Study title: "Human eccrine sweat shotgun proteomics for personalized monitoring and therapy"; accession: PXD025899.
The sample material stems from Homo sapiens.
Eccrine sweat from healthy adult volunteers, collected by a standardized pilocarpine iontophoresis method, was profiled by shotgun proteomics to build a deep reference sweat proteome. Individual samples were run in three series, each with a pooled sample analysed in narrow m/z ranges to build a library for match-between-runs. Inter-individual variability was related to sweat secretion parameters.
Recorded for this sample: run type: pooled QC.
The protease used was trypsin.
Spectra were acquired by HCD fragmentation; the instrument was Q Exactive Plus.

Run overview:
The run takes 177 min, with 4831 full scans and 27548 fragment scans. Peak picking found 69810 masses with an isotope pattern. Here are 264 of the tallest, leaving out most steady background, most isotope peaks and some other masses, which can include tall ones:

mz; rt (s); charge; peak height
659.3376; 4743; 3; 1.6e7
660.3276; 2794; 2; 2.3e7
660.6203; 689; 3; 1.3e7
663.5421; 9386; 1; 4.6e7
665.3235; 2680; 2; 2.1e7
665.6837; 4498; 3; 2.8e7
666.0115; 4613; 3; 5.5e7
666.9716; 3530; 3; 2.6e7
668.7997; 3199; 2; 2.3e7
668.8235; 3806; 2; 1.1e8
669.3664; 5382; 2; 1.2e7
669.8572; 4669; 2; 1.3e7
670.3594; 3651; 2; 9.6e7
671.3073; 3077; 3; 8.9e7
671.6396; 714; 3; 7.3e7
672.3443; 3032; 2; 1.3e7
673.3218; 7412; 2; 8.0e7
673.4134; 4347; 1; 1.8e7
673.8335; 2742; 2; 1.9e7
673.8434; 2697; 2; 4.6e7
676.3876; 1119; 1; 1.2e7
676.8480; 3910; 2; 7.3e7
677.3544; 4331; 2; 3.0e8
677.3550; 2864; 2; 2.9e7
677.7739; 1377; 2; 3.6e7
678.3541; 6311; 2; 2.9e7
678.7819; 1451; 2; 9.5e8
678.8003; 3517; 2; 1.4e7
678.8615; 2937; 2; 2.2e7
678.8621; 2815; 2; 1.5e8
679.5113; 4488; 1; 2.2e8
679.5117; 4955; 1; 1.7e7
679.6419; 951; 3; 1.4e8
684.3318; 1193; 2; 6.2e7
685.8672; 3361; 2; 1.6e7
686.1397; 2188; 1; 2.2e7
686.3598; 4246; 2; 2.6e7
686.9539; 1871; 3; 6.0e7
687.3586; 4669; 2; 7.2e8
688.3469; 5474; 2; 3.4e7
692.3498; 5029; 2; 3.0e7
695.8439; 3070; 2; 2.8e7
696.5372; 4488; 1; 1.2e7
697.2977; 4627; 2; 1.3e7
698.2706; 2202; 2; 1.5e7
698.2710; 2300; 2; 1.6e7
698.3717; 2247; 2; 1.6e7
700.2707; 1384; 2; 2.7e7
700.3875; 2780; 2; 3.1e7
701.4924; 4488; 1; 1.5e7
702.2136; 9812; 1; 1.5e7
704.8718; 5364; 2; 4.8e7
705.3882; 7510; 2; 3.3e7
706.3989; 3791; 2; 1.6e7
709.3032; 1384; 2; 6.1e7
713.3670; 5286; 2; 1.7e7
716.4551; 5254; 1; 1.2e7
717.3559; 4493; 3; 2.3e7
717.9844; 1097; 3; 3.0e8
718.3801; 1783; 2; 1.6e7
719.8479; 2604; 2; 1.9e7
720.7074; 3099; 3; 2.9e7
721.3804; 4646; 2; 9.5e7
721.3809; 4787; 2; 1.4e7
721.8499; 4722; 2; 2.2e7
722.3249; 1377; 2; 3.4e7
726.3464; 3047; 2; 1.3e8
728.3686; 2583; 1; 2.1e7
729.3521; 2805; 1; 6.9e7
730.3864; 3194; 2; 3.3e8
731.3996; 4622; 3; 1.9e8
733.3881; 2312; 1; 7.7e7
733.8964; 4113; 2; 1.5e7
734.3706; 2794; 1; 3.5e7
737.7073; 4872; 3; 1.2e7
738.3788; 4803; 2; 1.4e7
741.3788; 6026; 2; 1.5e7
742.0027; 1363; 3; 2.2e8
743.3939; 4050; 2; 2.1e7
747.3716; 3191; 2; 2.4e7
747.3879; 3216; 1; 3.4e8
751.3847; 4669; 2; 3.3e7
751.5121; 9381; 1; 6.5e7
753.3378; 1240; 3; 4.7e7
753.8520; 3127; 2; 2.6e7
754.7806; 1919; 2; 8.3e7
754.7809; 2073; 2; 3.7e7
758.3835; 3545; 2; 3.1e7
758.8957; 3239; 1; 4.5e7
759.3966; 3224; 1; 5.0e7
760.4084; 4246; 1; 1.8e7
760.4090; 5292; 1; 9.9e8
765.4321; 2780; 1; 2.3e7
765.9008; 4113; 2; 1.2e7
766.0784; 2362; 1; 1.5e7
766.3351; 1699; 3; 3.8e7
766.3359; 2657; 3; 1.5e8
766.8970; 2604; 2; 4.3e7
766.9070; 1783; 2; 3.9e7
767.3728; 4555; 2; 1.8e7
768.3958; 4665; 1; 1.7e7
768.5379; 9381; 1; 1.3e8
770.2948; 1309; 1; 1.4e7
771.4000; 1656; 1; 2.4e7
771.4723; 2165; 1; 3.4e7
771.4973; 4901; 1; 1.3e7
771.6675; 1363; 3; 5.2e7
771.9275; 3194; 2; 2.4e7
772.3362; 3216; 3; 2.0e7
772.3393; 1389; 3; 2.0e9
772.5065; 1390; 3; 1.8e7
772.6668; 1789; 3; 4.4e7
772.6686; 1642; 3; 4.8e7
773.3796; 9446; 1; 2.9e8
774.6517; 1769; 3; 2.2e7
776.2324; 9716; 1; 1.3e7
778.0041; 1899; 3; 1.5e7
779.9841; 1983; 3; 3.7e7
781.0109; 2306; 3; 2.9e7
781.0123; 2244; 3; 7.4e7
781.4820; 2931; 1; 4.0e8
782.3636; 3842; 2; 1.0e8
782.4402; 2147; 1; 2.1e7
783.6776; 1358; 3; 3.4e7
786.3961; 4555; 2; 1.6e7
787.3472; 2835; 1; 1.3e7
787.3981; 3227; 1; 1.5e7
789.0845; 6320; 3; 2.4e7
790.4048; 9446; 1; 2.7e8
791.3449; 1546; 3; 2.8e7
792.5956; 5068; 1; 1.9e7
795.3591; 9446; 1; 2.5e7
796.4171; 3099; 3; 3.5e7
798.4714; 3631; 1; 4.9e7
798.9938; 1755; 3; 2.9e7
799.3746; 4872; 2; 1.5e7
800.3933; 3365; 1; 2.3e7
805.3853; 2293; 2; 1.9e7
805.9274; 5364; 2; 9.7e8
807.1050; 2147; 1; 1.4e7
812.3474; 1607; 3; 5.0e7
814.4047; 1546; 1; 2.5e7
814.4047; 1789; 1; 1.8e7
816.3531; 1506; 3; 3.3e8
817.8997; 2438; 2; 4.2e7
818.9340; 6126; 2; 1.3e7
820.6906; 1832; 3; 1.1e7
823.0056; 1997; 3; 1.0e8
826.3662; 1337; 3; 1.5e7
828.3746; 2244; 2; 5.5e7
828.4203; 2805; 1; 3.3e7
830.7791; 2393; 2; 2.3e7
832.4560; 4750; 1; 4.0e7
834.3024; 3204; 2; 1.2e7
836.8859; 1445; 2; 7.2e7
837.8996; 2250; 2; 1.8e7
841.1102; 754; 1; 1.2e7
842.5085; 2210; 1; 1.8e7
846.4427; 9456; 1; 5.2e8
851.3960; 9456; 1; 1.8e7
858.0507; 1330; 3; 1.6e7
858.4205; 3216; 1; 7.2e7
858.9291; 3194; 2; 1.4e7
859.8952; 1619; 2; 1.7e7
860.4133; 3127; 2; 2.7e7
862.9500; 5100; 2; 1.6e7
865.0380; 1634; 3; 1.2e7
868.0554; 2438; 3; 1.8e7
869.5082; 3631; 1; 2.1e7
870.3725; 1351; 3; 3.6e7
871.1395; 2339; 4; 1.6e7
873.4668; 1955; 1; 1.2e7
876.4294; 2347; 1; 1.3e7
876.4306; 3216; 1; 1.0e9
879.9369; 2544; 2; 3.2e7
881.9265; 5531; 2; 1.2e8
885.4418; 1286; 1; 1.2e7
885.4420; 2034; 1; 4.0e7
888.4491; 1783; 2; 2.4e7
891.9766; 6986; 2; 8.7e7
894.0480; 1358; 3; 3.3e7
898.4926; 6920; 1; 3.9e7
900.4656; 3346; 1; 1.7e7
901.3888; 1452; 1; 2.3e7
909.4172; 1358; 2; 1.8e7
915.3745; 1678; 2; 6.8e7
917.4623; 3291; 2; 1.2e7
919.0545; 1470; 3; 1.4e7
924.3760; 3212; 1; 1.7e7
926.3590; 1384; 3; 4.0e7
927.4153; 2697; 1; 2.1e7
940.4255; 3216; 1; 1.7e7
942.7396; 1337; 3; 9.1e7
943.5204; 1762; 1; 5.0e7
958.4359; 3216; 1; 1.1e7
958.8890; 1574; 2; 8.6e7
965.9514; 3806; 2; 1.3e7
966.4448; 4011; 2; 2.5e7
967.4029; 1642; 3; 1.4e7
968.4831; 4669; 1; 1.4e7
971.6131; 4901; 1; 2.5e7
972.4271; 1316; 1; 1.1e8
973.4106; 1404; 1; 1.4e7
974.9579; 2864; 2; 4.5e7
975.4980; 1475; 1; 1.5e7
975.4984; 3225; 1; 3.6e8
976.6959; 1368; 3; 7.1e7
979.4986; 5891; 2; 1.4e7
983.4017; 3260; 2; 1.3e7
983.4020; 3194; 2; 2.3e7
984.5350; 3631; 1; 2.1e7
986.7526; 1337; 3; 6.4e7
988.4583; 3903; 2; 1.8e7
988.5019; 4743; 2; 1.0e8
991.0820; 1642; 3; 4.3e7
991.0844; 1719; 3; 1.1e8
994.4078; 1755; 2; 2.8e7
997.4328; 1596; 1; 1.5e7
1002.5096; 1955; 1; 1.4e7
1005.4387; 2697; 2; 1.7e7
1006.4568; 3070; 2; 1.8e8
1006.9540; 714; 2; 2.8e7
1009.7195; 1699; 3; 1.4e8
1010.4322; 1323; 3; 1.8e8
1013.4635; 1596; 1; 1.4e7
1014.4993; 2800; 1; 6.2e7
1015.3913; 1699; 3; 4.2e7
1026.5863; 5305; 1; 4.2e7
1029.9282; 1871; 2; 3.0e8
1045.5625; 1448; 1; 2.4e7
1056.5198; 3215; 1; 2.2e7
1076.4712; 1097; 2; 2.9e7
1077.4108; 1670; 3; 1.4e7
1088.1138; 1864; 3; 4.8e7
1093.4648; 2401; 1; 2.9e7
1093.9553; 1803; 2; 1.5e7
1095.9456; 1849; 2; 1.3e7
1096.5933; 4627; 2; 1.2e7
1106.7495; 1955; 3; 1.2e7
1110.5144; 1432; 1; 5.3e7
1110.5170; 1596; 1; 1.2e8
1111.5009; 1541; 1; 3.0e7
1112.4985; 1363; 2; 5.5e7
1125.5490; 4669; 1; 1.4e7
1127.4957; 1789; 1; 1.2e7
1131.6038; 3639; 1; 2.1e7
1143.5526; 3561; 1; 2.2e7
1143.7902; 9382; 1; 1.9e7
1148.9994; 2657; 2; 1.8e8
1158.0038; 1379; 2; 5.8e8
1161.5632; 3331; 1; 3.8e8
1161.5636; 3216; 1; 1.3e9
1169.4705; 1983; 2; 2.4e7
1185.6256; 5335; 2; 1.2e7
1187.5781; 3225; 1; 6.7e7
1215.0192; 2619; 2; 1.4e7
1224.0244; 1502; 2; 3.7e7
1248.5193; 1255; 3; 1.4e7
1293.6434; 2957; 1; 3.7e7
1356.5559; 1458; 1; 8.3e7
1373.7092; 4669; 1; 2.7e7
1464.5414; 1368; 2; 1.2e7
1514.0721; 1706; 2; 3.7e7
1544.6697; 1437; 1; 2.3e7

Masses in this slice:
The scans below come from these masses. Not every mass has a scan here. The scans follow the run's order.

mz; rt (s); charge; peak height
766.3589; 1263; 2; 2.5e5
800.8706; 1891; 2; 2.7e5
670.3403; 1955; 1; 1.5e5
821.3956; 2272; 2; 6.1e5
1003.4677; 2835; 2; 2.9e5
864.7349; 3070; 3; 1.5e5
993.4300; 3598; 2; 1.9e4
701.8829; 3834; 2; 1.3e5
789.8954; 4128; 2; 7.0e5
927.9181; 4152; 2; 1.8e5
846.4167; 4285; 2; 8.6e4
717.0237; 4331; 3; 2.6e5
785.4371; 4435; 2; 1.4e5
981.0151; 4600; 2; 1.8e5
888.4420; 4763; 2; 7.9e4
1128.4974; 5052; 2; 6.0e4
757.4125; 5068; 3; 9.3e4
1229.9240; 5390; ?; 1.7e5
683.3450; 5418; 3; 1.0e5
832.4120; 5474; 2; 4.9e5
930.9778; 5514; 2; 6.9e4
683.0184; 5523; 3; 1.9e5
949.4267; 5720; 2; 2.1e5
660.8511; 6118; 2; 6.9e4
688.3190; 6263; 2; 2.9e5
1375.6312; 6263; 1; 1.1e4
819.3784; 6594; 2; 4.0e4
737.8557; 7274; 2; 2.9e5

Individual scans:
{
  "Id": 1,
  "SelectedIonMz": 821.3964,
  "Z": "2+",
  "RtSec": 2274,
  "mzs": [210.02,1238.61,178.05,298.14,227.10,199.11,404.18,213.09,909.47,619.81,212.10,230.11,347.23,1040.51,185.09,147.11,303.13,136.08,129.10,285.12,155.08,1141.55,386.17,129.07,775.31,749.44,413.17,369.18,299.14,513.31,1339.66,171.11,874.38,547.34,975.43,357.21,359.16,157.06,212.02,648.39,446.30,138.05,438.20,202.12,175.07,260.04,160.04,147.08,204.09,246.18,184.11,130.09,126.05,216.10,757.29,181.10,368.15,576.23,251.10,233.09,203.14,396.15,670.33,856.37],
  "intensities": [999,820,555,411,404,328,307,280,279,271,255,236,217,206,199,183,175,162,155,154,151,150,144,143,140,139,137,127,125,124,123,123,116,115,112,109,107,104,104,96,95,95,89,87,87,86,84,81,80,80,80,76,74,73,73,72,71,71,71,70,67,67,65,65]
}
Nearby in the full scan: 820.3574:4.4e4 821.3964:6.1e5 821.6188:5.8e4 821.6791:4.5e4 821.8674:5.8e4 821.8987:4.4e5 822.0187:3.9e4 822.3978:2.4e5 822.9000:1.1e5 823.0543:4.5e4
Labelled peaks:
147.11: y1+ +K
246.18: y2+ +V
347.23: y3+ +T
446.30: y4+ +V
547.34: y5+ +T
648.39: y6+ +T
749.44: y7+ +T
909.47: y8+ +C[Carbamidomethyl]
1040.51: y9+ +M
1141.55: y10+ +T
1238.61: y11+ +P
619.81: y11++
1339.66: y12+ +T
670.33: y12++
175.07: b2+ +SS
303.13: b3+ +Q
404.18: b4+ +T
129.10: y1-H2O+
130.09: y1-NH3+
157.06: b2-H2O+
285.12: b3-H2O+
386.17: b4-H2O+
147.08: a2+
Possible peptides:
1. SSQTPTMC[Carbamidomethyl]TTTVTVK (very strong, 99%)

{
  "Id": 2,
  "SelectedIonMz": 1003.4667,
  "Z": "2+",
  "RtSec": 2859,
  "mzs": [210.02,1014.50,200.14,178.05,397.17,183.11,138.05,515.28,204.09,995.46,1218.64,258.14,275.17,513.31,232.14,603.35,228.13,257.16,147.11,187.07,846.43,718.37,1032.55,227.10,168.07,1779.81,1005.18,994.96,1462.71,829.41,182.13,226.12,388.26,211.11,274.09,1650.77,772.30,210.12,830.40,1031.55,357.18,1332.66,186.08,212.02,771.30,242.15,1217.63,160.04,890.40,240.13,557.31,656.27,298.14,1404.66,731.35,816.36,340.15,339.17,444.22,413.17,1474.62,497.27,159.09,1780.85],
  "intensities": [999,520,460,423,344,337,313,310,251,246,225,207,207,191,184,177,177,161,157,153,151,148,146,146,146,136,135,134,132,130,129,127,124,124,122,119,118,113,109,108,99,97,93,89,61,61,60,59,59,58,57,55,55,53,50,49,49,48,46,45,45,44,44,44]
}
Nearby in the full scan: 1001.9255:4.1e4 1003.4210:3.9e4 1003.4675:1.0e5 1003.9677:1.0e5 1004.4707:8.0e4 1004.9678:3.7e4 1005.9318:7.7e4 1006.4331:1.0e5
Labelled peaks:
147.11: y1+ +K
275.17: y2+ +Q
388.26: y3+ +L
603.35: y5+ +SQ
718.37: y6+ +D
846.43: y7+ +Q
1031.55: y8+ +K[Carbamidomethyl]
1217.63: y9+ +W
1332.66: y10+ +D
731.35: y11++ +E
228.13: b2+ +QV
357.18: b3+ +E
257.16: y2-H2O+
258.14: y2-NH3+
829.41: y7-NH3+
210.12: b2-H2O+
211.11: b2-NH3+
339.17: b3-H2O+
340.15: b3-NH3+
397.17: b4-NH3+
656.27: b6-H2O+
771.30: b7-H2O+
200.14: a2+
994.96: parent-NH3++
159.09: imm W
995.46: parent-NH3++ 13C
Possible peptides:
1. QVEGMEDWK[Carbamidomethyl]QDSQLQK (strong, 90%)

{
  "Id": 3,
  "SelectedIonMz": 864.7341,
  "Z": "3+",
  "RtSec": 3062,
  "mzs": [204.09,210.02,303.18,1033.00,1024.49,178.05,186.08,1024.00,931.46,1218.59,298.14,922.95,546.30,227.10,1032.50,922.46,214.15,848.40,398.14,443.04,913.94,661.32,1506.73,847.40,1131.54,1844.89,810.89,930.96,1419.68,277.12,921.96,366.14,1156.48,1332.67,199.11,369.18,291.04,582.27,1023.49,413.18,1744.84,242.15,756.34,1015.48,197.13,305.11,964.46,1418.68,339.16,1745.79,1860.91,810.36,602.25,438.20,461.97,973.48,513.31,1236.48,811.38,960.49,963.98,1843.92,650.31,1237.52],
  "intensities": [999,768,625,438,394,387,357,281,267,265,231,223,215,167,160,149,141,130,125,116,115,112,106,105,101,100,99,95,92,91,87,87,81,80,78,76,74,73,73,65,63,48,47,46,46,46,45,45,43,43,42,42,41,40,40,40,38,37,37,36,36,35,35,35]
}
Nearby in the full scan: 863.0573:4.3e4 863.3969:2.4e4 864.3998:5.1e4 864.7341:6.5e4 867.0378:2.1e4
Labelled peaks:
303.18: y2+ +QR
546.30: y4+ +KD
661.32: y5+ +D
847.40: y6+ +W
960.49: y7+ +L
1131.54: y9+ +GN
1218.59: y10+ +S
1418.68: y12+ +SI
242.15: b2+ +QI
339.16: b3-NH3+
214.15: a2+
186.08: HexNAc-H2O
204.09: HexNAc
366.14: HexHexNAc
930.96: Y0++
1032.50: Y1++
1860.91: Y0+
848.40: y6+ 13C
931.46: Y0++ 13C
1033.00: Y1++ 13C
1419.68: y12+ 13C
Possible peptides:
1. QIN[Glycan:HexNAc2Hex2]SSISGNLWDKDQR via the M+1 peak (strong, 90%)

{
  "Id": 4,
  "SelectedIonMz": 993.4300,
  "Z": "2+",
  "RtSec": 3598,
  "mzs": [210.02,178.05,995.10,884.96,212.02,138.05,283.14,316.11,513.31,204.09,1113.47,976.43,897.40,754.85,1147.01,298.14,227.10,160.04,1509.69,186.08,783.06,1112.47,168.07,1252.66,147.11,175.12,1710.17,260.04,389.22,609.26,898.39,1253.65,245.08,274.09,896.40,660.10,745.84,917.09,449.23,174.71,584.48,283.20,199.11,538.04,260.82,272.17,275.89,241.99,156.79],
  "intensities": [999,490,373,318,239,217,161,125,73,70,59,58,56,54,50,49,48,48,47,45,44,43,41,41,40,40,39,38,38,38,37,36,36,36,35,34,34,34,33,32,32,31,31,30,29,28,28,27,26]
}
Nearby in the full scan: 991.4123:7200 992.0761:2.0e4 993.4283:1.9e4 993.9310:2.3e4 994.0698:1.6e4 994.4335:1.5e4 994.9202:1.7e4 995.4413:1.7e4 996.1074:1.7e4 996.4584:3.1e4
Labelled peaks:
147.11: y1+ +K
449.23: y5+
609.26: y6+ +C[Carbamidomethyl]
896.40: y9+ +GMV
1112.47: y11+ +TD
245.08: b2+ +ED
316.11: b3+ +A
745.84: y15-NH3++
1113.47: y11+ 13C
Possible peptides:
1. EDAYPGQITDGMVC[Carbamidomethyl]AGSSK (moderate, 75%)

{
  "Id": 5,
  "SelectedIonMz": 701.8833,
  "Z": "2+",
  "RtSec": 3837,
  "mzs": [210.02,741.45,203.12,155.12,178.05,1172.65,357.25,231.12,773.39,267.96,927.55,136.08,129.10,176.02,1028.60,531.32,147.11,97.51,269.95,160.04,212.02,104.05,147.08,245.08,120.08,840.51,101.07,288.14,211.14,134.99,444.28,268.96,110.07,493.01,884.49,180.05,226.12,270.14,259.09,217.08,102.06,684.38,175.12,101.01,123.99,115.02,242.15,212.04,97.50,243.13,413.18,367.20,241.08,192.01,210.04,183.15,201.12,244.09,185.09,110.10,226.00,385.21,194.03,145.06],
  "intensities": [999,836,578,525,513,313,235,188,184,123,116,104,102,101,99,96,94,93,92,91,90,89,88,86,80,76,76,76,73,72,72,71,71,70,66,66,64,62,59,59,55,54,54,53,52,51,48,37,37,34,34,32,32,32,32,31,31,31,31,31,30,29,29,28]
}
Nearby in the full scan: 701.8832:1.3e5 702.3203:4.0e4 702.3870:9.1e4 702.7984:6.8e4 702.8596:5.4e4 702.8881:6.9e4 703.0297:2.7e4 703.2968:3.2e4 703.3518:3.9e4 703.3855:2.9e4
Labelled peaks:
147.11: y1+ +K
357.25: y3+ +PL
444.28: y4+ +S
531.32: y5+ +S
741.45: y7+ +PL
840.51: y8+ +V
927.55: y9+ +S
1028.60: y10+ +T
1172.65: y12+ +GS
231.12: b2+ +VM
288.14: b3+ +G
129.10: y1-H2O+
203.12: a2+
385.21: internal TSVP
104.05: imm M
Possible peptides:
1. VMGSTSVPLSSPLK (very strong, 99%)

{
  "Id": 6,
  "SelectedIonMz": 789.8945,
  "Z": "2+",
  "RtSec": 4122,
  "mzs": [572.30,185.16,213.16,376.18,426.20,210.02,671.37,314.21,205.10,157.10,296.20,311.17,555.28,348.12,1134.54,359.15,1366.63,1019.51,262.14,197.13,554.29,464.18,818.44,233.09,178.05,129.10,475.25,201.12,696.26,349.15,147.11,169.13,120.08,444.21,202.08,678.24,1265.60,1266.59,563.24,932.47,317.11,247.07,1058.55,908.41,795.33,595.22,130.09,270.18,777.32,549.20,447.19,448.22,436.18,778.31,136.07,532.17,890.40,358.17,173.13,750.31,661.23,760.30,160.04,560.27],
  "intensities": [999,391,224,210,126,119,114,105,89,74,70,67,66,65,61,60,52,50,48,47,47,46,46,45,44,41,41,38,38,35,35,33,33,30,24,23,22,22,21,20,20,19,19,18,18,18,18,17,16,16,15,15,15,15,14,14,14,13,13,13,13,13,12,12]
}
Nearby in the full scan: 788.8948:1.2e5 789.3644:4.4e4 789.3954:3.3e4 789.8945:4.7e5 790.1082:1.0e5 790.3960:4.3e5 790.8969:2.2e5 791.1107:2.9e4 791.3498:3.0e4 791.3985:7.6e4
Labelled peaks:
147.11: y1+ +K
262.14: y2+ +D
376.18: y3+ +N
475.25: y4+ +V
572.30: y5+ +P
671.37: y6+ +V
818.44: y7+ +F
932.47: y8+ +N
1019.51: y9+ +S
1134.54: y10+ +D
1366.63: y12+ +TM
213.16: b2+ +IV
314.21: b3+ +T
560.27: b5+ +MD
908.41: b8+ +SNF
129.10: y1-H2O+
130.09: y1-NH3+
358.17: y3-H2O+
359.15: y3-NH3+
554.29: y5-H2O+
555.28: y5-NH3+
296.20: b3-H2O+
890.40: b8-H2O+
185.16: a2+
169.13: internal VP-CO
173.13: internal VT-CO
197.13: internal VP
201.12: internal VT
202.08: internal SN
205.10: internal TM-CO
233.09: internal TM
247.07: internal MD
311.17: internal PVN
317.11: internal DSN
348.12: internal TMD
426.20: internal PVND
447.19: internal VTMD
448.22: internal SNFV
464.18: internal DSNF
120.08: imm F
Possible peptides:
1. IVTMDSNFVPVNDK (very strong, 99%)

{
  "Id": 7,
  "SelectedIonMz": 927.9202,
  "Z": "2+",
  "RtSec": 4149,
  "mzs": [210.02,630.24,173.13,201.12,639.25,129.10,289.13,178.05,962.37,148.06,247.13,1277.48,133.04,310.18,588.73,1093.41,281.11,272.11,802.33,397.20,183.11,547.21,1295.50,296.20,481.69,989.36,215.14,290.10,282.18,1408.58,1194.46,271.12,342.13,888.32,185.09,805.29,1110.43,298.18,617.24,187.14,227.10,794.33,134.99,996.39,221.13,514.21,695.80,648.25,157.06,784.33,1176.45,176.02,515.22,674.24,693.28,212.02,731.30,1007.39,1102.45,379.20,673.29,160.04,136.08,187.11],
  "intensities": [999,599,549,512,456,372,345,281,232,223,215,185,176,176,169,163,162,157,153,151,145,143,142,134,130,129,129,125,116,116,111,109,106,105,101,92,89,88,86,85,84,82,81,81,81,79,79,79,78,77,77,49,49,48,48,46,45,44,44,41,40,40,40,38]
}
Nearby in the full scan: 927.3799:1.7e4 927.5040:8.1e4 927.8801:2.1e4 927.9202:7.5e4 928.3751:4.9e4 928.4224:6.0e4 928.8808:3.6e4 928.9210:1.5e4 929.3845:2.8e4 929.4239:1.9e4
Labelled peaks:
148.06: y1+ +E
247.13: y2+ +V
289.13: b2+ +C[Carbamidomethyl]K
515.22: b4+ +PE
630.24: b5+ +D
731.30: b6+ +T
802.33: b7+ +A
962.37: b8+ +C[Carbamidomethyl]
481.69: b8++
1093.41: b9+ +M
547.21: b9++
1194.46: b10+ +T
1295.50: b11+ +T
648.25: b11++
1408.58: b12+ +L
271.12: b2-H2O+
272.11: b2-NH3+
784.33: b7-H2O+
1176.45: b10-H2O+
588.73: b10-H2O++
1277.48: b11-H2O+
639.25: b11-H2O++
695.80: b12-H2O++
133.04: a1+
173.13: internal VT-CO
183.11: internal VT-H2O
187.14: internal TL-CO
201.12: internal VT
215.14: internal TL
227.10: internal PE
342.13: internal PED
514.21: internal PEDTA
674.24: internal PEDTAC[Carbamidomethyl]
Possible peptides:
1. C[Carbamidomethyl]KPEDTAC[Carbamidomethyl]MTTLVTVE (very strong, 99%)

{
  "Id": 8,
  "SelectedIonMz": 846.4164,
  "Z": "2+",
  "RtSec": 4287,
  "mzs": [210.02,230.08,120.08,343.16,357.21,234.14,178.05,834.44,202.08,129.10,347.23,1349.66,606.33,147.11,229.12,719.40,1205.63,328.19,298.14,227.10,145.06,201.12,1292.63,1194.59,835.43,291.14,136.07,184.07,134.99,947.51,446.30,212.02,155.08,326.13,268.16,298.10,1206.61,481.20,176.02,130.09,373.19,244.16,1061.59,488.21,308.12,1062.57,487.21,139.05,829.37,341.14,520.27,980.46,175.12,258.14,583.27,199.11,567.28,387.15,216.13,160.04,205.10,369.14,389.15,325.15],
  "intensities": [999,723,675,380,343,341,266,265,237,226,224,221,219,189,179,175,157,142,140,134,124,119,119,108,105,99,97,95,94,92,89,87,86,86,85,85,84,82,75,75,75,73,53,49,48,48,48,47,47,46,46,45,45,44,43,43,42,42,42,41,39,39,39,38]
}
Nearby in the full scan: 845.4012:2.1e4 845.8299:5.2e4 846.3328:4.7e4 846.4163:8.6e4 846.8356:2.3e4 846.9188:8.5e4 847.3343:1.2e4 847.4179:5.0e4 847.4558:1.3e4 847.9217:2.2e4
Labelled peaks:
147.11: y1+ +K
234.14: y2+ +S
347.23: y3+ +I
446.30: y4+ +V
606.33: y5+ +C[Carbamidomethyl]
719.40: y6+ +L
834.44: y7+ +D
947.51: y8+ +I
1205.63: y11+ +GSN
1292.63: y12+ +S
1349.66: y13+ +G
230.08: b2+ +ND
343.16: b3+ +L
487.21: b5+ +GS
129.10: y1-H2O+
130.09: y1-NH3+
216.13: y2-H2O+
325.15: b3-H2O+
326.13: b3-NH3+
202.08: a2+
145.06: internal GS
201.12: internal IS
229.12: internal DL
258.14: internal LGS
373.19: internal LC[Carbamidomethyl]V
389.15: internal DLC[Carbamidomethyl]
488.21: internal DLC[Carbamidomethyl]V
Possible peptides:
1. NDLGSGSNIDLC[Carbamidomethyl]VISK (very strong, 99%)

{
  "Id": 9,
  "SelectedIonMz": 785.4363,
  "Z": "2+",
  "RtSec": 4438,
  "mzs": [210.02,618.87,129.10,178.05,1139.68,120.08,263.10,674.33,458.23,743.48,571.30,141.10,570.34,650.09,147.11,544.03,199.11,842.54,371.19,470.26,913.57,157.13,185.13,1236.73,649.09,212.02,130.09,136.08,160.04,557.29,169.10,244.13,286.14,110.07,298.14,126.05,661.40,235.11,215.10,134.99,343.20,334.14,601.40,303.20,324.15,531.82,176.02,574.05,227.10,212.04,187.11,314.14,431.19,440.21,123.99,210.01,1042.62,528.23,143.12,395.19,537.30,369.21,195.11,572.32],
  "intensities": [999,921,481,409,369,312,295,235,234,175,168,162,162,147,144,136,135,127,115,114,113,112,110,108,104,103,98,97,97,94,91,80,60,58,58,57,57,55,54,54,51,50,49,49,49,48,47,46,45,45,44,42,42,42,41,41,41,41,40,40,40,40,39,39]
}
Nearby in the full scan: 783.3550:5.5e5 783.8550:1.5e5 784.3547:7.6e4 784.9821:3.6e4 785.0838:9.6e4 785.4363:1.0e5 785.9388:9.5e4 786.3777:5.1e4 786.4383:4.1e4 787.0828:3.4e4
Labelled peaks:
147.11: y1+ +K
303.20: y3+ +GV
601.40: y5+ +K[Carbamidomethyl]L
743.48: y7+ +AA
842.54: y8+ +V
913.57: y9+ +A
1042.62: y10+ +E
1139.68: y11+ +P
570.34: y11++
1236.73: y12+ +P
618.87: y12++
263.10: b2+ +FD
334.14: b3+ +A
431.19: b4+ +P
129.10: y1-H2O+
130.09: y1-NH3+
235.11: a2+
298.14: internal PEA
324.15: internal PPE
371.19: internal EAVA
395.19: internal APPE
120.08: imm F
Possible peptides:
1. FDAPPEAVAAK[Carbamidomethyl]LGVK (moderate, 70%)

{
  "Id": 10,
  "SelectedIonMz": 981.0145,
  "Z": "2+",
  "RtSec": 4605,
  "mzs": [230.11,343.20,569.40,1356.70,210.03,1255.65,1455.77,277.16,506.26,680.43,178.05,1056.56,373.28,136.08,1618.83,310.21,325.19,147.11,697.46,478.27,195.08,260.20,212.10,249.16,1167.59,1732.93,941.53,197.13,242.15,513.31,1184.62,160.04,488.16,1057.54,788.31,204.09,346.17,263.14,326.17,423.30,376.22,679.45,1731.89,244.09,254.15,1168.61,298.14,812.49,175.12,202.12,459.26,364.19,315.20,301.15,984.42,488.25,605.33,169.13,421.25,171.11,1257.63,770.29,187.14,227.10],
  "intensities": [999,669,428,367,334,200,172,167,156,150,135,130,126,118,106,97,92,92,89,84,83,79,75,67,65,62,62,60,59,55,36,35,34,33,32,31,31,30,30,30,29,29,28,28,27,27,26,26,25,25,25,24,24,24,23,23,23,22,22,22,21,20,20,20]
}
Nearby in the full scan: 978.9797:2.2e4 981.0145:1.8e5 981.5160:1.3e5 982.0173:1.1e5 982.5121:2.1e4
Labelled peaks:
147.11: y1+ +K
260.20: y2+ +L
373.28: y3+ +L
569.40: y5+ +PV
697.46: y6+ +Q
812.49: y7+ +D
941.53: y8+ +E
1056.56: y9+ +D
1184.62: y10+ +Q
1255.65: y11+ +A
1356.70: y12+ +T
1455.77: y13+ +V
1618.83: y14+ +Y
230.11: b2+ +TQ
343.20: b3+ +L
506.26: b4+ +Y
605.33: b5+ +V
680.43: y6-NH3+
1167.59: y10-NH3+
212.10: b2-H2O+
325.19: b3-H2O+
326.17: b3-NH3+
488.25: b4-H2O+
202.12: a2+
315.20: a3+
478.27: a4+
169.13: internal PV-CO
197.13: internal PV
242.15: internal QL
244.09: internal QD
249.16: internal LY-CO
263.14: internal YV
277.16: internal LY
301.15: internal TAQ
310.21: internal PVL
346.17: internal YVT-H2O
364.19: internal YVT
376.22: internal LYV
423.30: internal PVLL
488.16: internal QDED
136.08: imm Y
Possible peptides:
1. TQLYVTAQDEDQPVLLK (very strong, 99%)

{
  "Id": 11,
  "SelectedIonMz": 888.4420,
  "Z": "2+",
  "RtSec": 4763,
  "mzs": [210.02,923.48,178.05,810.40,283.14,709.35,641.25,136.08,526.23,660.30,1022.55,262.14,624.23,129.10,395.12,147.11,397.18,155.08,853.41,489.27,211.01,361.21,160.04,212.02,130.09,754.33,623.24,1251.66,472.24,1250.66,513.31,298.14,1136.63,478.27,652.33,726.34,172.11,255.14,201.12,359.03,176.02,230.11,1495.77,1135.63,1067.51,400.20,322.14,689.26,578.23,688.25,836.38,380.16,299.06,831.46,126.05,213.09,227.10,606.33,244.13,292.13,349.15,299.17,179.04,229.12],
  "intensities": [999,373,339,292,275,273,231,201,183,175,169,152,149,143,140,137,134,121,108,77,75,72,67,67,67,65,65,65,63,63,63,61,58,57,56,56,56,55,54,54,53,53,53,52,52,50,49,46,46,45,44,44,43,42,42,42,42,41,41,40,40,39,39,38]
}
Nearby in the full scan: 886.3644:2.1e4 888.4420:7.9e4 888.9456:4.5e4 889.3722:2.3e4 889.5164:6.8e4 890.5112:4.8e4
Labelled peaks:
147.11: y1+ +K
262.14: y2+ +D
361.21: y3+ +V
489.27: y4+ +Q
652.33: y5+ +Y
709.35: y6+ +G
810.40: y7+ +T
923.48: y8+ +L
1022.55: y9+ +V
1135.63: y10+ +L
1250.66: y11+ +D
155.08: b2+ +PG
283.14: b3+ +Q
397.18: b4+ +N
526.23: b5+ +E
641.25: b6+ +D
754.33: b7+ +L
853.41: b8+ +V
129.10: y1-H2O+
130.09: y1-NH3+
244.13: y2-H2O+
472.24: y4-NH3+
380.16: b4-NH3+
623.24: b6-H2O+
624.23: b6-NH3+
836.38: b8-NH3+
255.14: a3+
726.34: a7+
201.12: internal DL-CO
229.12: internal DL
292.13: internal YQ
322.14: internal TGY
349.15: internal GYQ
136.08: imm Y
1136.63: y10+ 13C
1251.66: y11+ 13C
Possible peptides:
1. PGQNEDLVLTGYQVDK (very strong, 99%)

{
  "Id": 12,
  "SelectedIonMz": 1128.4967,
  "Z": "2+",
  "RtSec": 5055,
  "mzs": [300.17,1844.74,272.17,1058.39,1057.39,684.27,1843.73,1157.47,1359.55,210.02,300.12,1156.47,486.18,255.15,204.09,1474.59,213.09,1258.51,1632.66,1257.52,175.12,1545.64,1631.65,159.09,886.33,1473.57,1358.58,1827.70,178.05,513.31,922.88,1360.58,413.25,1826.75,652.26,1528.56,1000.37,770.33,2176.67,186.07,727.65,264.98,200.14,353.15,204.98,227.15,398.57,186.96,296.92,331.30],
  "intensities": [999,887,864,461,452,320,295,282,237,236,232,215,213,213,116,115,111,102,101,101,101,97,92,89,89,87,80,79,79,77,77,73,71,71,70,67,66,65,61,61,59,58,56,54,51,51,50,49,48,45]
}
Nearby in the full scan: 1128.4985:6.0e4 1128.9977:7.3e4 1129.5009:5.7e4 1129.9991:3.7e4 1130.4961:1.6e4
Labelled peaks:
175.12: y1+ +R
684.27: y5+
886.33: y7+ +SD
1000.37: y8+ +N
1057.39: y9+ +G
1156.47: y10+ +V
1257.52: y11+ +T
1473.57: y13+ +DT
1631.65: y15+ +SA
1843.73: y17+ +PD
300.17: b2+ +WL
413.25: b3+ +I
272.17: a2+
213.09: internal PD
300.12: internal PDS
486.18: internal PDSAD
159.09: imm W
1058.39: y9+ 13C
1157.47: y10+ 13C
1258.51: y11+ 13C
1474.59: y13+ 13C
1632.66: y15+ 13C
Possible peptides:
1. WLIPDSADTTVGNSDC[Carbamidomethyl]AYDR (very strong, 99%)

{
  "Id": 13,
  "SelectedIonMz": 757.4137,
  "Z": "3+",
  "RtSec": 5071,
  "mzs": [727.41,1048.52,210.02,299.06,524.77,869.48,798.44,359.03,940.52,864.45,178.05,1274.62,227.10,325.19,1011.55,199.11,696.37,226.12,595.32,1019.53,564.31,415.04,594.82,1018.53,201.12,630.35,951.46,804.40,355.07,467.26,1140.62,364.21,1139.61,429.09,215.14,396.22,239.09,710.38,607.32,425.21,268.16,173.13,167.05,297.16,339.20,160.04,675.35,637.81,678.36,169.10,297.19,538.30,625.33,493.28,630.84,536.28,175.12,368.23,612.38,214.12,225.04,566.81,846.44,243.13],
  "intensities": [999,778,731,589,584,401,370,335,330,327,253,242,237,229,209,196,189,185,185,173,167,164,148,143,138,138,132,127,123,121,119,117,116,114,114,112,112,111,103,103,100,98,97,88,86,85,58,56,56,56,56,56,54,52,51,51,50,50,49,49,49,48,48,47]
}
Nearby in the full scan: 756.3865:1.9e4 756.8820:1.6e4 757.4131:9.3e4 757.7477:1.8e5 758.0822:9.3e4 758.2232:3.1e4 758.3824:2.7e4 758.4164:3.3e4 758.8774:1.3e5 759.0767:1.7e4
Labelled peaks:
630.35: y6+
727.41: y7+ +P
364.21: y7++
798.44: y8+ +A
869.48: y9+ +A
940.52: y10+ +A
1011.55: y11+ +A
1139.61: y13+ +GA
201.12: b2+ +SL
625.33: b8+
696.37: b9+ +A
864.45: b11+ +PA
1018.53: b13+ +PG
710.38: y7-NH3+
536.28: b7-H2O+
607.32: b8-H2O+
678.36: b9-H2O+
846.44: b11-H2O+
173.13: a2+
214.12: internal AAA
226.12: internal AGP
268.16: internal PGL
297.16: internal AGPA
325.19: internal PGLG
339.20: internal LAGP
396.22: internal PGLGA
467.26: internal PGLGAA
493.28: internal PAPGLG
1019.53: b13+ 13C
1140.62: y13+ 13C
Possible peptides:
1. SLAGPAGAAPAPGLGAAAAAPGALVRD (strong, 90%)

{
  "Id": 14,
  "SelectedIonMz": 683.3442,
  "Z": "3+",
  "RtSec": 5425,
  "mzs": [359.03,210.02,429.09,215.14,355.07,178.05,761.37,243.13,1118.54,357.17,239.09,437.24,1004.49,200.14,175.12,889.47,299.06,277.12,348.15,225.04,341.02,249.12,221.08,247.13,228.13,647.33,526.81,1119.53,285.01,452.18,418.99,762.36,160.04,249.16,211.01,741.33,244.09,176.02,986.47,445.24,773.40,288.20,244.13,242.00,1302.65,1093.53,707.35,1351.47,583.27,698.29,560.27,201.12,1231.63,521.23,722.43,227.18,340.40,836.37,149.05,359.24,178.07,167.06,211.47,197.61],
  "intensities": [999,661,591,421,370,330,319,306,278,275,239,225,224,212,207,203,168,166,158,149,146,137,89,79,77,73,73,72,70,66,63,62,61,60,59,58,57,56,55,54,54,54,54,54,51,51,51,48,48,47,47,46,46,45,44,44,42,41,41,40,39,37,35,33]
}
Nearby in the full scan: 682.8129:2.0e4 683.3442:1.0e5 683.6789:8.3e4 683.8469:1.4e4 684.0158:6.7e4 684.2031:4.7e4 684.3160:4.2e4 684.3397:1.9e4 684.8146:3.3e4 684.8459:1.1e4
Labelled peaks:
175.12: y1+ +R
288.20: y2+ +L
359.24: y3+ +A
647.33: y5+ +C[Carbamidomethyl]Q
761.37: y6+ +N
889.47: y7+ +K
445.24: y7++
1004.49: y8+ +N[Deamidated]
1118.54: y9+ +N
1231.63: y10+ +L
1302.65: y11+ +A
243.13: b2+ +LE
357.17: b3+ +N
707.35: y12-H2O++
215.14: a2+
348.15: internal FEA
Possible peptides:
1. LENLFEALNN[Deamidated]KNC[Carbamidomethyl]QALR (strong, 95%)

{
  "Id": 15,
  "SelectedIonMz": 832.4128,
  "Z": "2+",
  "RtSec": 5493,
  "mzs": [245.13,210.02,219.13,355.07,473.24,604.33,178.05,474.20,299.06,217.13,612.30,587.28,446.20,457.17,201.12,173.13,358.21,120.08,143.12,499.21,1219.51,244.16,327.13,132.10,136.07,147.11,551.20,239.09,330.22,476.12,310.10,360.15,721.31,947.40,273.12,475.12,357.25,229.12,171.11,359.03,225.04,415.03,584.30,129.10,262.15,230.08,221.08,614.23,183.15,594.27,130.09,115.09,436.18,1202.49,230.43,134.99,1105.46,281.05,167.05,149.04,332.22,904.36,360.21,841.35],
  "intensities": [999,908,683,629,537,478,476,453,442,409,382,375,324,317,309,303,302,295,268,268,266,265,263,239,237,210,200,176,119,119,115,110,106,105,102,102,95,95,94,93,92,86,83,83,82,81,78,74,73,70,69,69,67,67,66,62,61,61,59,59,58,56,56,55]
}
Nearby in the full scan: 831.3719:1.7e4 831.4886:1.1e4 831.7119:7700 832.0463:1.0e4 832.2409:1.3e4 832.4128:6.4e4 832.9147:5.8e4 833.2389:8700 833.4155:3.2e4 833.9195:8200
Labelled peaks:
132.10: y1+ +L
219.13: y2+ +S
332.22: y3+ +I
171.11: b2+ +AV
721.31: b7+
947.40: b9+ +PE
1105.46: b11+ +TG
1219.51: b12+ +N
201.12: y2-H2O+
1202.49: b12-NH3+
143.12: a2+
244.16: a3+
136.07: imm Y
Possible peptides:
1. AVTGYNDPETGNIISL (very strong, 99%)

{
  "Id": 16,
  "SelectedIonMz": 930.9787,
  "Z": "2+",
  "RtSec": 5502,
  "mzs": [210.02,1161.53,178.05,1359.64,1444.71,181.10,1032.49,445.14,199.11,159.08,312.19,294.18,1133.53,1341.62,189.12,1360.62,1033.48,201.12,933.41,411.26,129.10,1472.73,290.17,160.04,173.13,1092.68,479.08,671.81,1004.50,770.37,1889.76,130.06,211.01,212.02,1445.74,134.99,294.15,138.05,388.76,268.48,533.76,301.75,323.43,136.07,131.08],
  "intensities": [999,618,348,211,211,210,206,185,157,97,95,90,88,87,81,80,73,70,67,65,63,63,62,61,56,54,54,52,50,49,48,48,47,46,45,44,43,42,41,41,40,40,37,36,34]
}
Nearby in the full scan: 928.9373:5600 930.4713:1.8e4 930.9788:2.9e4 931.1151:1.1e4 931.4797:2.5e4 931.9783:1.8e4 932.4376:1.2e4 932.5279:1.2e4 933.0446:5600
Labelled peaks:
189.12: y2+ +GL
290.17: y3+ +T
770.37: b7+
933.41: b8+ +Y
1032.49: b9+ +V
1161.53: b10+ +E
1359.64: b12+ +PT
1472.73: b13+ +I
1341.62: b12-H2O+
671.81: b12-NH3++
1004.50: a9+
1133.53: a10+
294.18: internal PTI-H2O
312.19: internal PTI
411.26: internal PTIV
136.07: imm Y
Possible peptides:
1. VMDRPGNYVEPTIVTGL (very strong, 99%)

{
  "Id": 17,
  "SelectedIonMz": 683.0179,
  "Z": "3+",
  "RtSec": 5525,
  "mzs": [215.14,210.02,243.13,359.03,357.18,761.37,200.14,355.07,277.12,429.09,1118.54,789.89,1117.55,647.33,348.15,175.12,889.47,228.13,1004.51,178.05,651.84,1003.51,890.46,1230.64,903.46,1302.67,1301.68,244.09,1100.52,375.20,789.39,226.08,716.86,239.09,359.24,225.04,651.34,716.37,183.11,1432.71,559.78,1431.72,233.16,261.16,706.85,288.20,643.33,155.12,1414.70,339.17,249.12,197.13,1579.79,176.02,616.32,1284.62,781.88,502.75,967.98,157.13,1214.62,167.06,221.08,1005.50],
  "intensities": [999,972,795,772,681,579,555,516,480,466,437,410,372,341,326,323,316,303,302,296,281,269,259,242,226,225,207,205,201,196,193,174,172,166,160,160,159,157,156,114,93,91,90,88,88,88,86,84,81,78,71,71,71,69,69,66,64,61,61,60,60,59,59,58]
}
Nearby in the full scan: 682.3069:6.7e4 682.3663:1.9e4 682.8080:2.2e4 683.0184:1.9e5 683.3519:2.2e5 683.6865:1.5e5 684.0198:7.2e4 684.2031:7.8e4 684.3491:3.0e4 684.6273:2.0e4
Against scan 14, the neutral mass is about 0.98 Da lighter. Shared peaks include that scan's b2+, b3+, y1+, y2+, y3+, y5+, y6+ and y7+. Moved by the same mass: that scan's y8+ to 1003.51, y9+ to 1117.55, y10+ to 1230.64, y11+ to 1301.68.
Labelled peaks:
175.12: y1+ +R
288.20: y2+ +L
359.24: y3+ +A
647.33: y5+ +C[Carbamidomethyl]Q
761.37: y6+ +N
889.47: y7+ +K
1003.51: y8+ +N
1117.55: y9+ +N
1230.64: y10+ +L
1301.68: y11+ +A
651.34: y11++
789.39: y13++ +FE
243.13: b2+ +LE
357.18: b3+ +N
1100.52: y9-NH3+
706.85: y12-H2O++
339.17: b3-H2O+
215.14: a2+
348.15: internal FEA
375.20: internal NLF
1004.51: y8+ 13C
1118.54: y9+ 13C
1302.67: y11+ 13C
Possible peptides:
1. LENLFEALNNKNC[Carbamidomethyl]QALR (very strong, 99%)

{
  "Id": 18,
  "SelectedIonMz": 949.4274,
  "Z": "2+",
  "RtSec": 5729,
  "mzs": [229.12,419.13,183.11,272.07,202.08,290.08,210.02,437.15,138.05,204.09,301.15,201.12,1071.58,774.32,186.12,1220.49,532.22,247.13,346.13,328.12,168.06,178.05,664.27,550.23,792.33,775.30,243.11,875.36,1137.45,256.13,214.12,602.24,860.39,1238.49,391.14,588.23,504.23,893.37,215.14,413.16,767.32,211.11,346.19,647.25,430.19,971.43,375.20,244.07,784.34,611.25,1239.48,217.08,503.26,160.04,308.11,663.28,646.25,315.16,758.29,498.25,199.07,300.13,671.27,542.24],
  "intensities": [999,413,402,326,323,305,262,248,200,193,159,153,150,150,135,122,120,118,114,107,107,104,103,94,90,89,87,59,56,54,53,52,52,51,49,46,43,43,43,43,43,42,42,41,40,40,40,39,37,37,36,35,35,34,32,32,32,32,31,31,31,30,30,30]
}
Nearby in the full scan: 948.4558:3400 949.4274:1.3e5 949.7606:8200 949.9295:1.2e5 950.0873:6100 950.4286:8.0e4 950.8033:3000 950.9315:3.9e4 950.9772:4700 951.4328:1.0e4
Labelled peaks:
247.13: y2+ +EV
346.19: y3+ +V
290.08: b2+ +EC[Carbamidomethyl]
437.15: b3+ +F
550.23: b4+ +L
664.27: b5+ +N
792.33: b6+ +Q
893.37: b7+ +T
1137.45: b9+ +DE
1238.49: b10+ +T
229.12: y2-H2O+
272.07: b2-H2O+
419.13: b3-H2O+
532.22: b4-H2O+
646.25: b5-H2O+
647.25: b5-NH3+
774.32: b6-H2O+
775.30: b6-NH3+
875.36: b7-H2O+
1220.49: b10-H2O+
183.11: internal LS-H2O
186.12: internal NV-CO
199.07: internal TD-H2O
201.12: internal LS
202.08: internal SN
214.12: internal NV
215.14: internal TL
217.08: internal TD
243.11: internal NQ
301.15: internal SNV
308.11: internal C[Carbamidomethyl]F
315.16: internal LSN
375.20: internal FLN
430.19: internal SNVE
503.26: internal FLNQ
Possible peptides:
1. EC[Carbamidomethyl]FLNQTDETLSNVEV (very strong, 99%)

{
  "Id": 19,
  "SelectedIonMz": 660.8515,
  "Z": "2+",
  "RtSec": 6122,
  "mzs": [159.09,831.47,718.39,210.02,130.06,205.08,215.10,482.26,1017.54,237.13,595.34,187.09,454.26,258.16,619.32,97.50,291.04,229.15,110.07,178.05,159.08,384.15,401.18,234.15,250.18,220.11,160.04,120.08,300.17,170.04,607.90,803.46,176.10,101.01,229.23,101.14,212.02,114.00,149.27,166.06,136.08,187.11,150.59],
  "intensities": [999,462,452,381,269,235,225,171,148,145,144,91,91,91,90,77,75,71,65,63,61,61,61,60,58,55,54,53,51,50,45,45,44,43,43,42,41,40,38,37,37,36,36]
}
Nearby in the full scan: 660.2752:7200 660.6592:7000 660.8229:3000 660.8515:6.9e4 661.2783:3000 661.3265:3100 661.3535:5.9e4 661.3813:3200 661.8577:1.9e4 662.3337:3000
Labelled peaks:
205.08: y2+ +DA
237.13: b2+ +VH
619.32: b6+
718.39: b7+ +V
831.47: b8+ +I
1017.54: b9+ +W
187.11: internal VD-CO
215.10: internal VD
300.17: internal IW
401.18: internal WVD
482.26: internal PDLGV
595.34: internal PDLGVI
110.07: imm H
159.09: imm W
Possible peptides:
1. VHPDLGVIWVDA (very strong, 99%)

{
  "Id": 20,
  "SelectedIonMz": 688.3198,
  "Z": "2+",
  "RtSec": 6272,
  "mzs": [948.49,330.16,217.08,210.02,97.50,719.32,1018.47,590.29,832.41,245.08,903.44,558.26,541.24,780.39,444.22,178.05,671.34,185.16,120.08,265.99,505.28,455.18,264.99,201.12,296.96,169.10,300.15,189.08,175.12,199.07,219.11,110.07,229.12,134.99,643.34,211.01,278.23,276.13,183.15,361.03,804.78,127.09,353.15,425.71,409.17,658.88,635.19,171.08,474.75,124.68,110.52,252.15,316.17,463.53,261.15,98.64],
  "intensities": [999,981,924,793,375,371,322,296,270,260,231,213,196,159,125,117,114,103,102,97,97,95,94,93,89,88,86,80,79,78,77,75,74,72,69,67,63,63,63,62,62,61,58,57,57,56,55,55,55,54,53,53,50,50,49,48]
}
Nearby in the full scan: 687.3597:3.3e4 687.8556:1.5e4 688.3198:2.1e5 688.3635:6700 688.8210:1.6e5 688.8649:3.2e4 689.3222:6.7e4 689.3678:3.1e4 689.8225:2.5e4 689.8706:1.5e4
Labelled peaks:
175.12: y1+ +R
590.29: y4+ +HMF
719.32: y5+ +E
832.41: y6+ +L
903.44: y7+ +A
1018.47: y8+ +D
245.08: b2+ +ED
455.18: b4-H2O+
217.08: a2+
330.16: a3+
201.12: internal DL-CO
229.12: internal DL
300.15: internal LDA
110.07: imm H
120.08: imm F
Possible peptides:
1. EDLDALEHMFR (very strong, 99%)

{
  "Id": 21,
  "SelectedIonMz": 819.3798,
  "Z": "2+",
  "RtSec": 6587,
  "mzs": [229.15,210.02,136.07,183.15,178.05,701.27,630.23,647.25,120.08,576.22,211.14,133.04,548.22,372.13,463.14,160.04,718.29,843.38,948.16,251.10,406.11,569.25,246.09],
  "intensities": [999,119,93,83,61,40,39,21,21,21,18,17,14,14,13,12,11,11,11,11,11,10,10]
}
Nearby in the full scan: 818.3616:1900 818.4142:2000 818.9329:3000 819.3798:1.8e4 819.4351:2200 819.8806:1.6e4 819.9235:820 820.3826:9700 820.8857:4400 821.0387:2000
Labelled peaks:
229.15: y2+ +PL
246.09: b2+ +NM
406.11: b3+ +C[Carbamidomethyl]
463.14: b4+ +G
576.22: b5+ +L
647.25: b6+ +A
718.29: b7+ +A
211.14: y2-H2O+
630.23: b6-NH3+
701.27: b7-NH3+
548.22: a5+
251.10: internal SY
133.04: imm C(cam)
136.07: imm Y
Possible peptides:
1. NMC[Carbamidomethyl]GLAAC[Carbamidomethyl]ASYPIPL (very strong, 99%)

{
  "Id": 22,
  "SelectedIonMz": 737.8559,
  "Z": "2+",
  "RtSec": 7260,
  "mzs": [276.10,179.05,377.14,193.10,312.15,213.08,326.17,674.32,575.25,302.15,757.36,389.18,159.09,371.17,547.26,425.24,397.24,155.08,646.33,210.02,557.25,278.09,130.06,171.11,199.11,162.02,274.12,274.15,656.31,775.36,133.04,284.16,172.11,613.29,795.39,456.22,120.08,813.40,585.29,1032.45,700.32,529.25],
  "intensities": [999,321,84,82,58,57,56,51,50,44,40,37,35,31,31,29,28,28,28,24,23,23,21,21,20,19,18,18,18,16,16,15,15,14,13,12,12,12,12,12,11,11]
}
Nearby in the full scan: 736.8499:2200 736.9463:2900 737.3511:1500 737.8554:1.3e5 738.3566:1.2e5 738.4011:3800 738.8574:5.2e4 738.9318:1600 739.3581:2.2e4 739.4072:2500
Labelled peaks:
179.05: y1+ +C[Carbamidomethyl]
276.10: y2+ +P
377.14: y3+ +T
326.17: b3+ +IPD
425.24: b4+ +V
813.40: b8+
1032.45: y9-H2O+
795.39: b8-H2O+
397.24: a4+
155.08: internal PG
171.11: internal TP-CO
199.11: internal TP
213.08: internal PD
274.12: internal SW
302.15: internal PGF
312.15: internal PDV
389.18: internal PGFS
575.25: internal PGFSW
613.29: internal PDVPGF
674.32: internal PGFSWV
120.08: imm F
133.04: imm C(cam)
159.09: imm W
Possible peptides:
1. IPDVPGFSWVTPC[Carbamidomethyl] (very strong, 99%)

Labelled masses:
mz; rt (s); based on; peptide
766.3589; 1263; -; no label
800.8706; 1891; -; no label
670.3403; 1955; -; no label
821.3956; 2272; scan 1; SSQTPTMC[Carbamidomethyl]TTTVTVK
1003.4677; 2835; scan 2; QVEGMEDWK[Carbamidomethyl]QDSQLQK
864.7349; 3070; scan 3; QIN[Glycan:HexNAc2Hex2]SSISGNLWDKDQR via the M+1 peak
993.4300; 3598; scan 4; EDAYPGQITDGMVC[Carbamidomethyl]AGSSK (uncertain)
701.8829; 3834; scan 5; VMGSTSVPLSSPLK
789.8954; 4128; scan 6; IVTMDSNFVPVNDK
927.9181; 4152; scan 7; C[Carbamidomethyl]KPEDTAC[Carbamidomethyl]MTTLVTVE
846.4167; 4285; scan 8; NDLGSGSNIDLC[Carbamidomethyl]VISK
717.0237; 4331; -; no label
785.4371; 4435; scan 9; FDAPPEAVAAK[Carbamidomethyl]LGVK (uncertain)
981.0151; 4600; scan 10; TQLYVTAQDEDQPVLLK
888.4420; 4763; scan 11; PGQNEDLVLTGYQVDK
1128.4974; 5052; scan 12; WLIPDSADTTVGNSDC[Carbamidomethyl]AYDR
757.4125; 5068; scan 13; SLAGPAGAAPAPGLGAAAAAPGALVRD
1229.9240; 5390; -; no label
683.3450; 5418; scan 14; LENLFEALNN[Deamidated]KNC[Carbamidomethyl]QALR
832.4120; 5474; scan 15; AVTGYNDPETGNIISL
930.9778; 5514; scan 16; VMDRPGNYVEPTIVTGL
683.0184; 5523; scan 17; LENLFEALNNKNC[Carbamidomethyl]QALR
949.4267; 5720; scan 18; EC[Carbamidomethyl]FLNQTDETLSNVEV
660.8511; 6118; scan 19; VHPDLGVIWVDA
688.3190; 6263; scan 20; EDLDALEHMFR
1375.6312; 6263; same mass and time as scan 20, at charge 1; EDLDALEHMFR
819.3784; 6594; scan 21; NMC[Carbamidomethyl]GLAAC[Carbamidomethyl]ASYPIPL
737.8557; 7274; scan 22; IPDVPGFSWVTPC[Carbamidomethyl]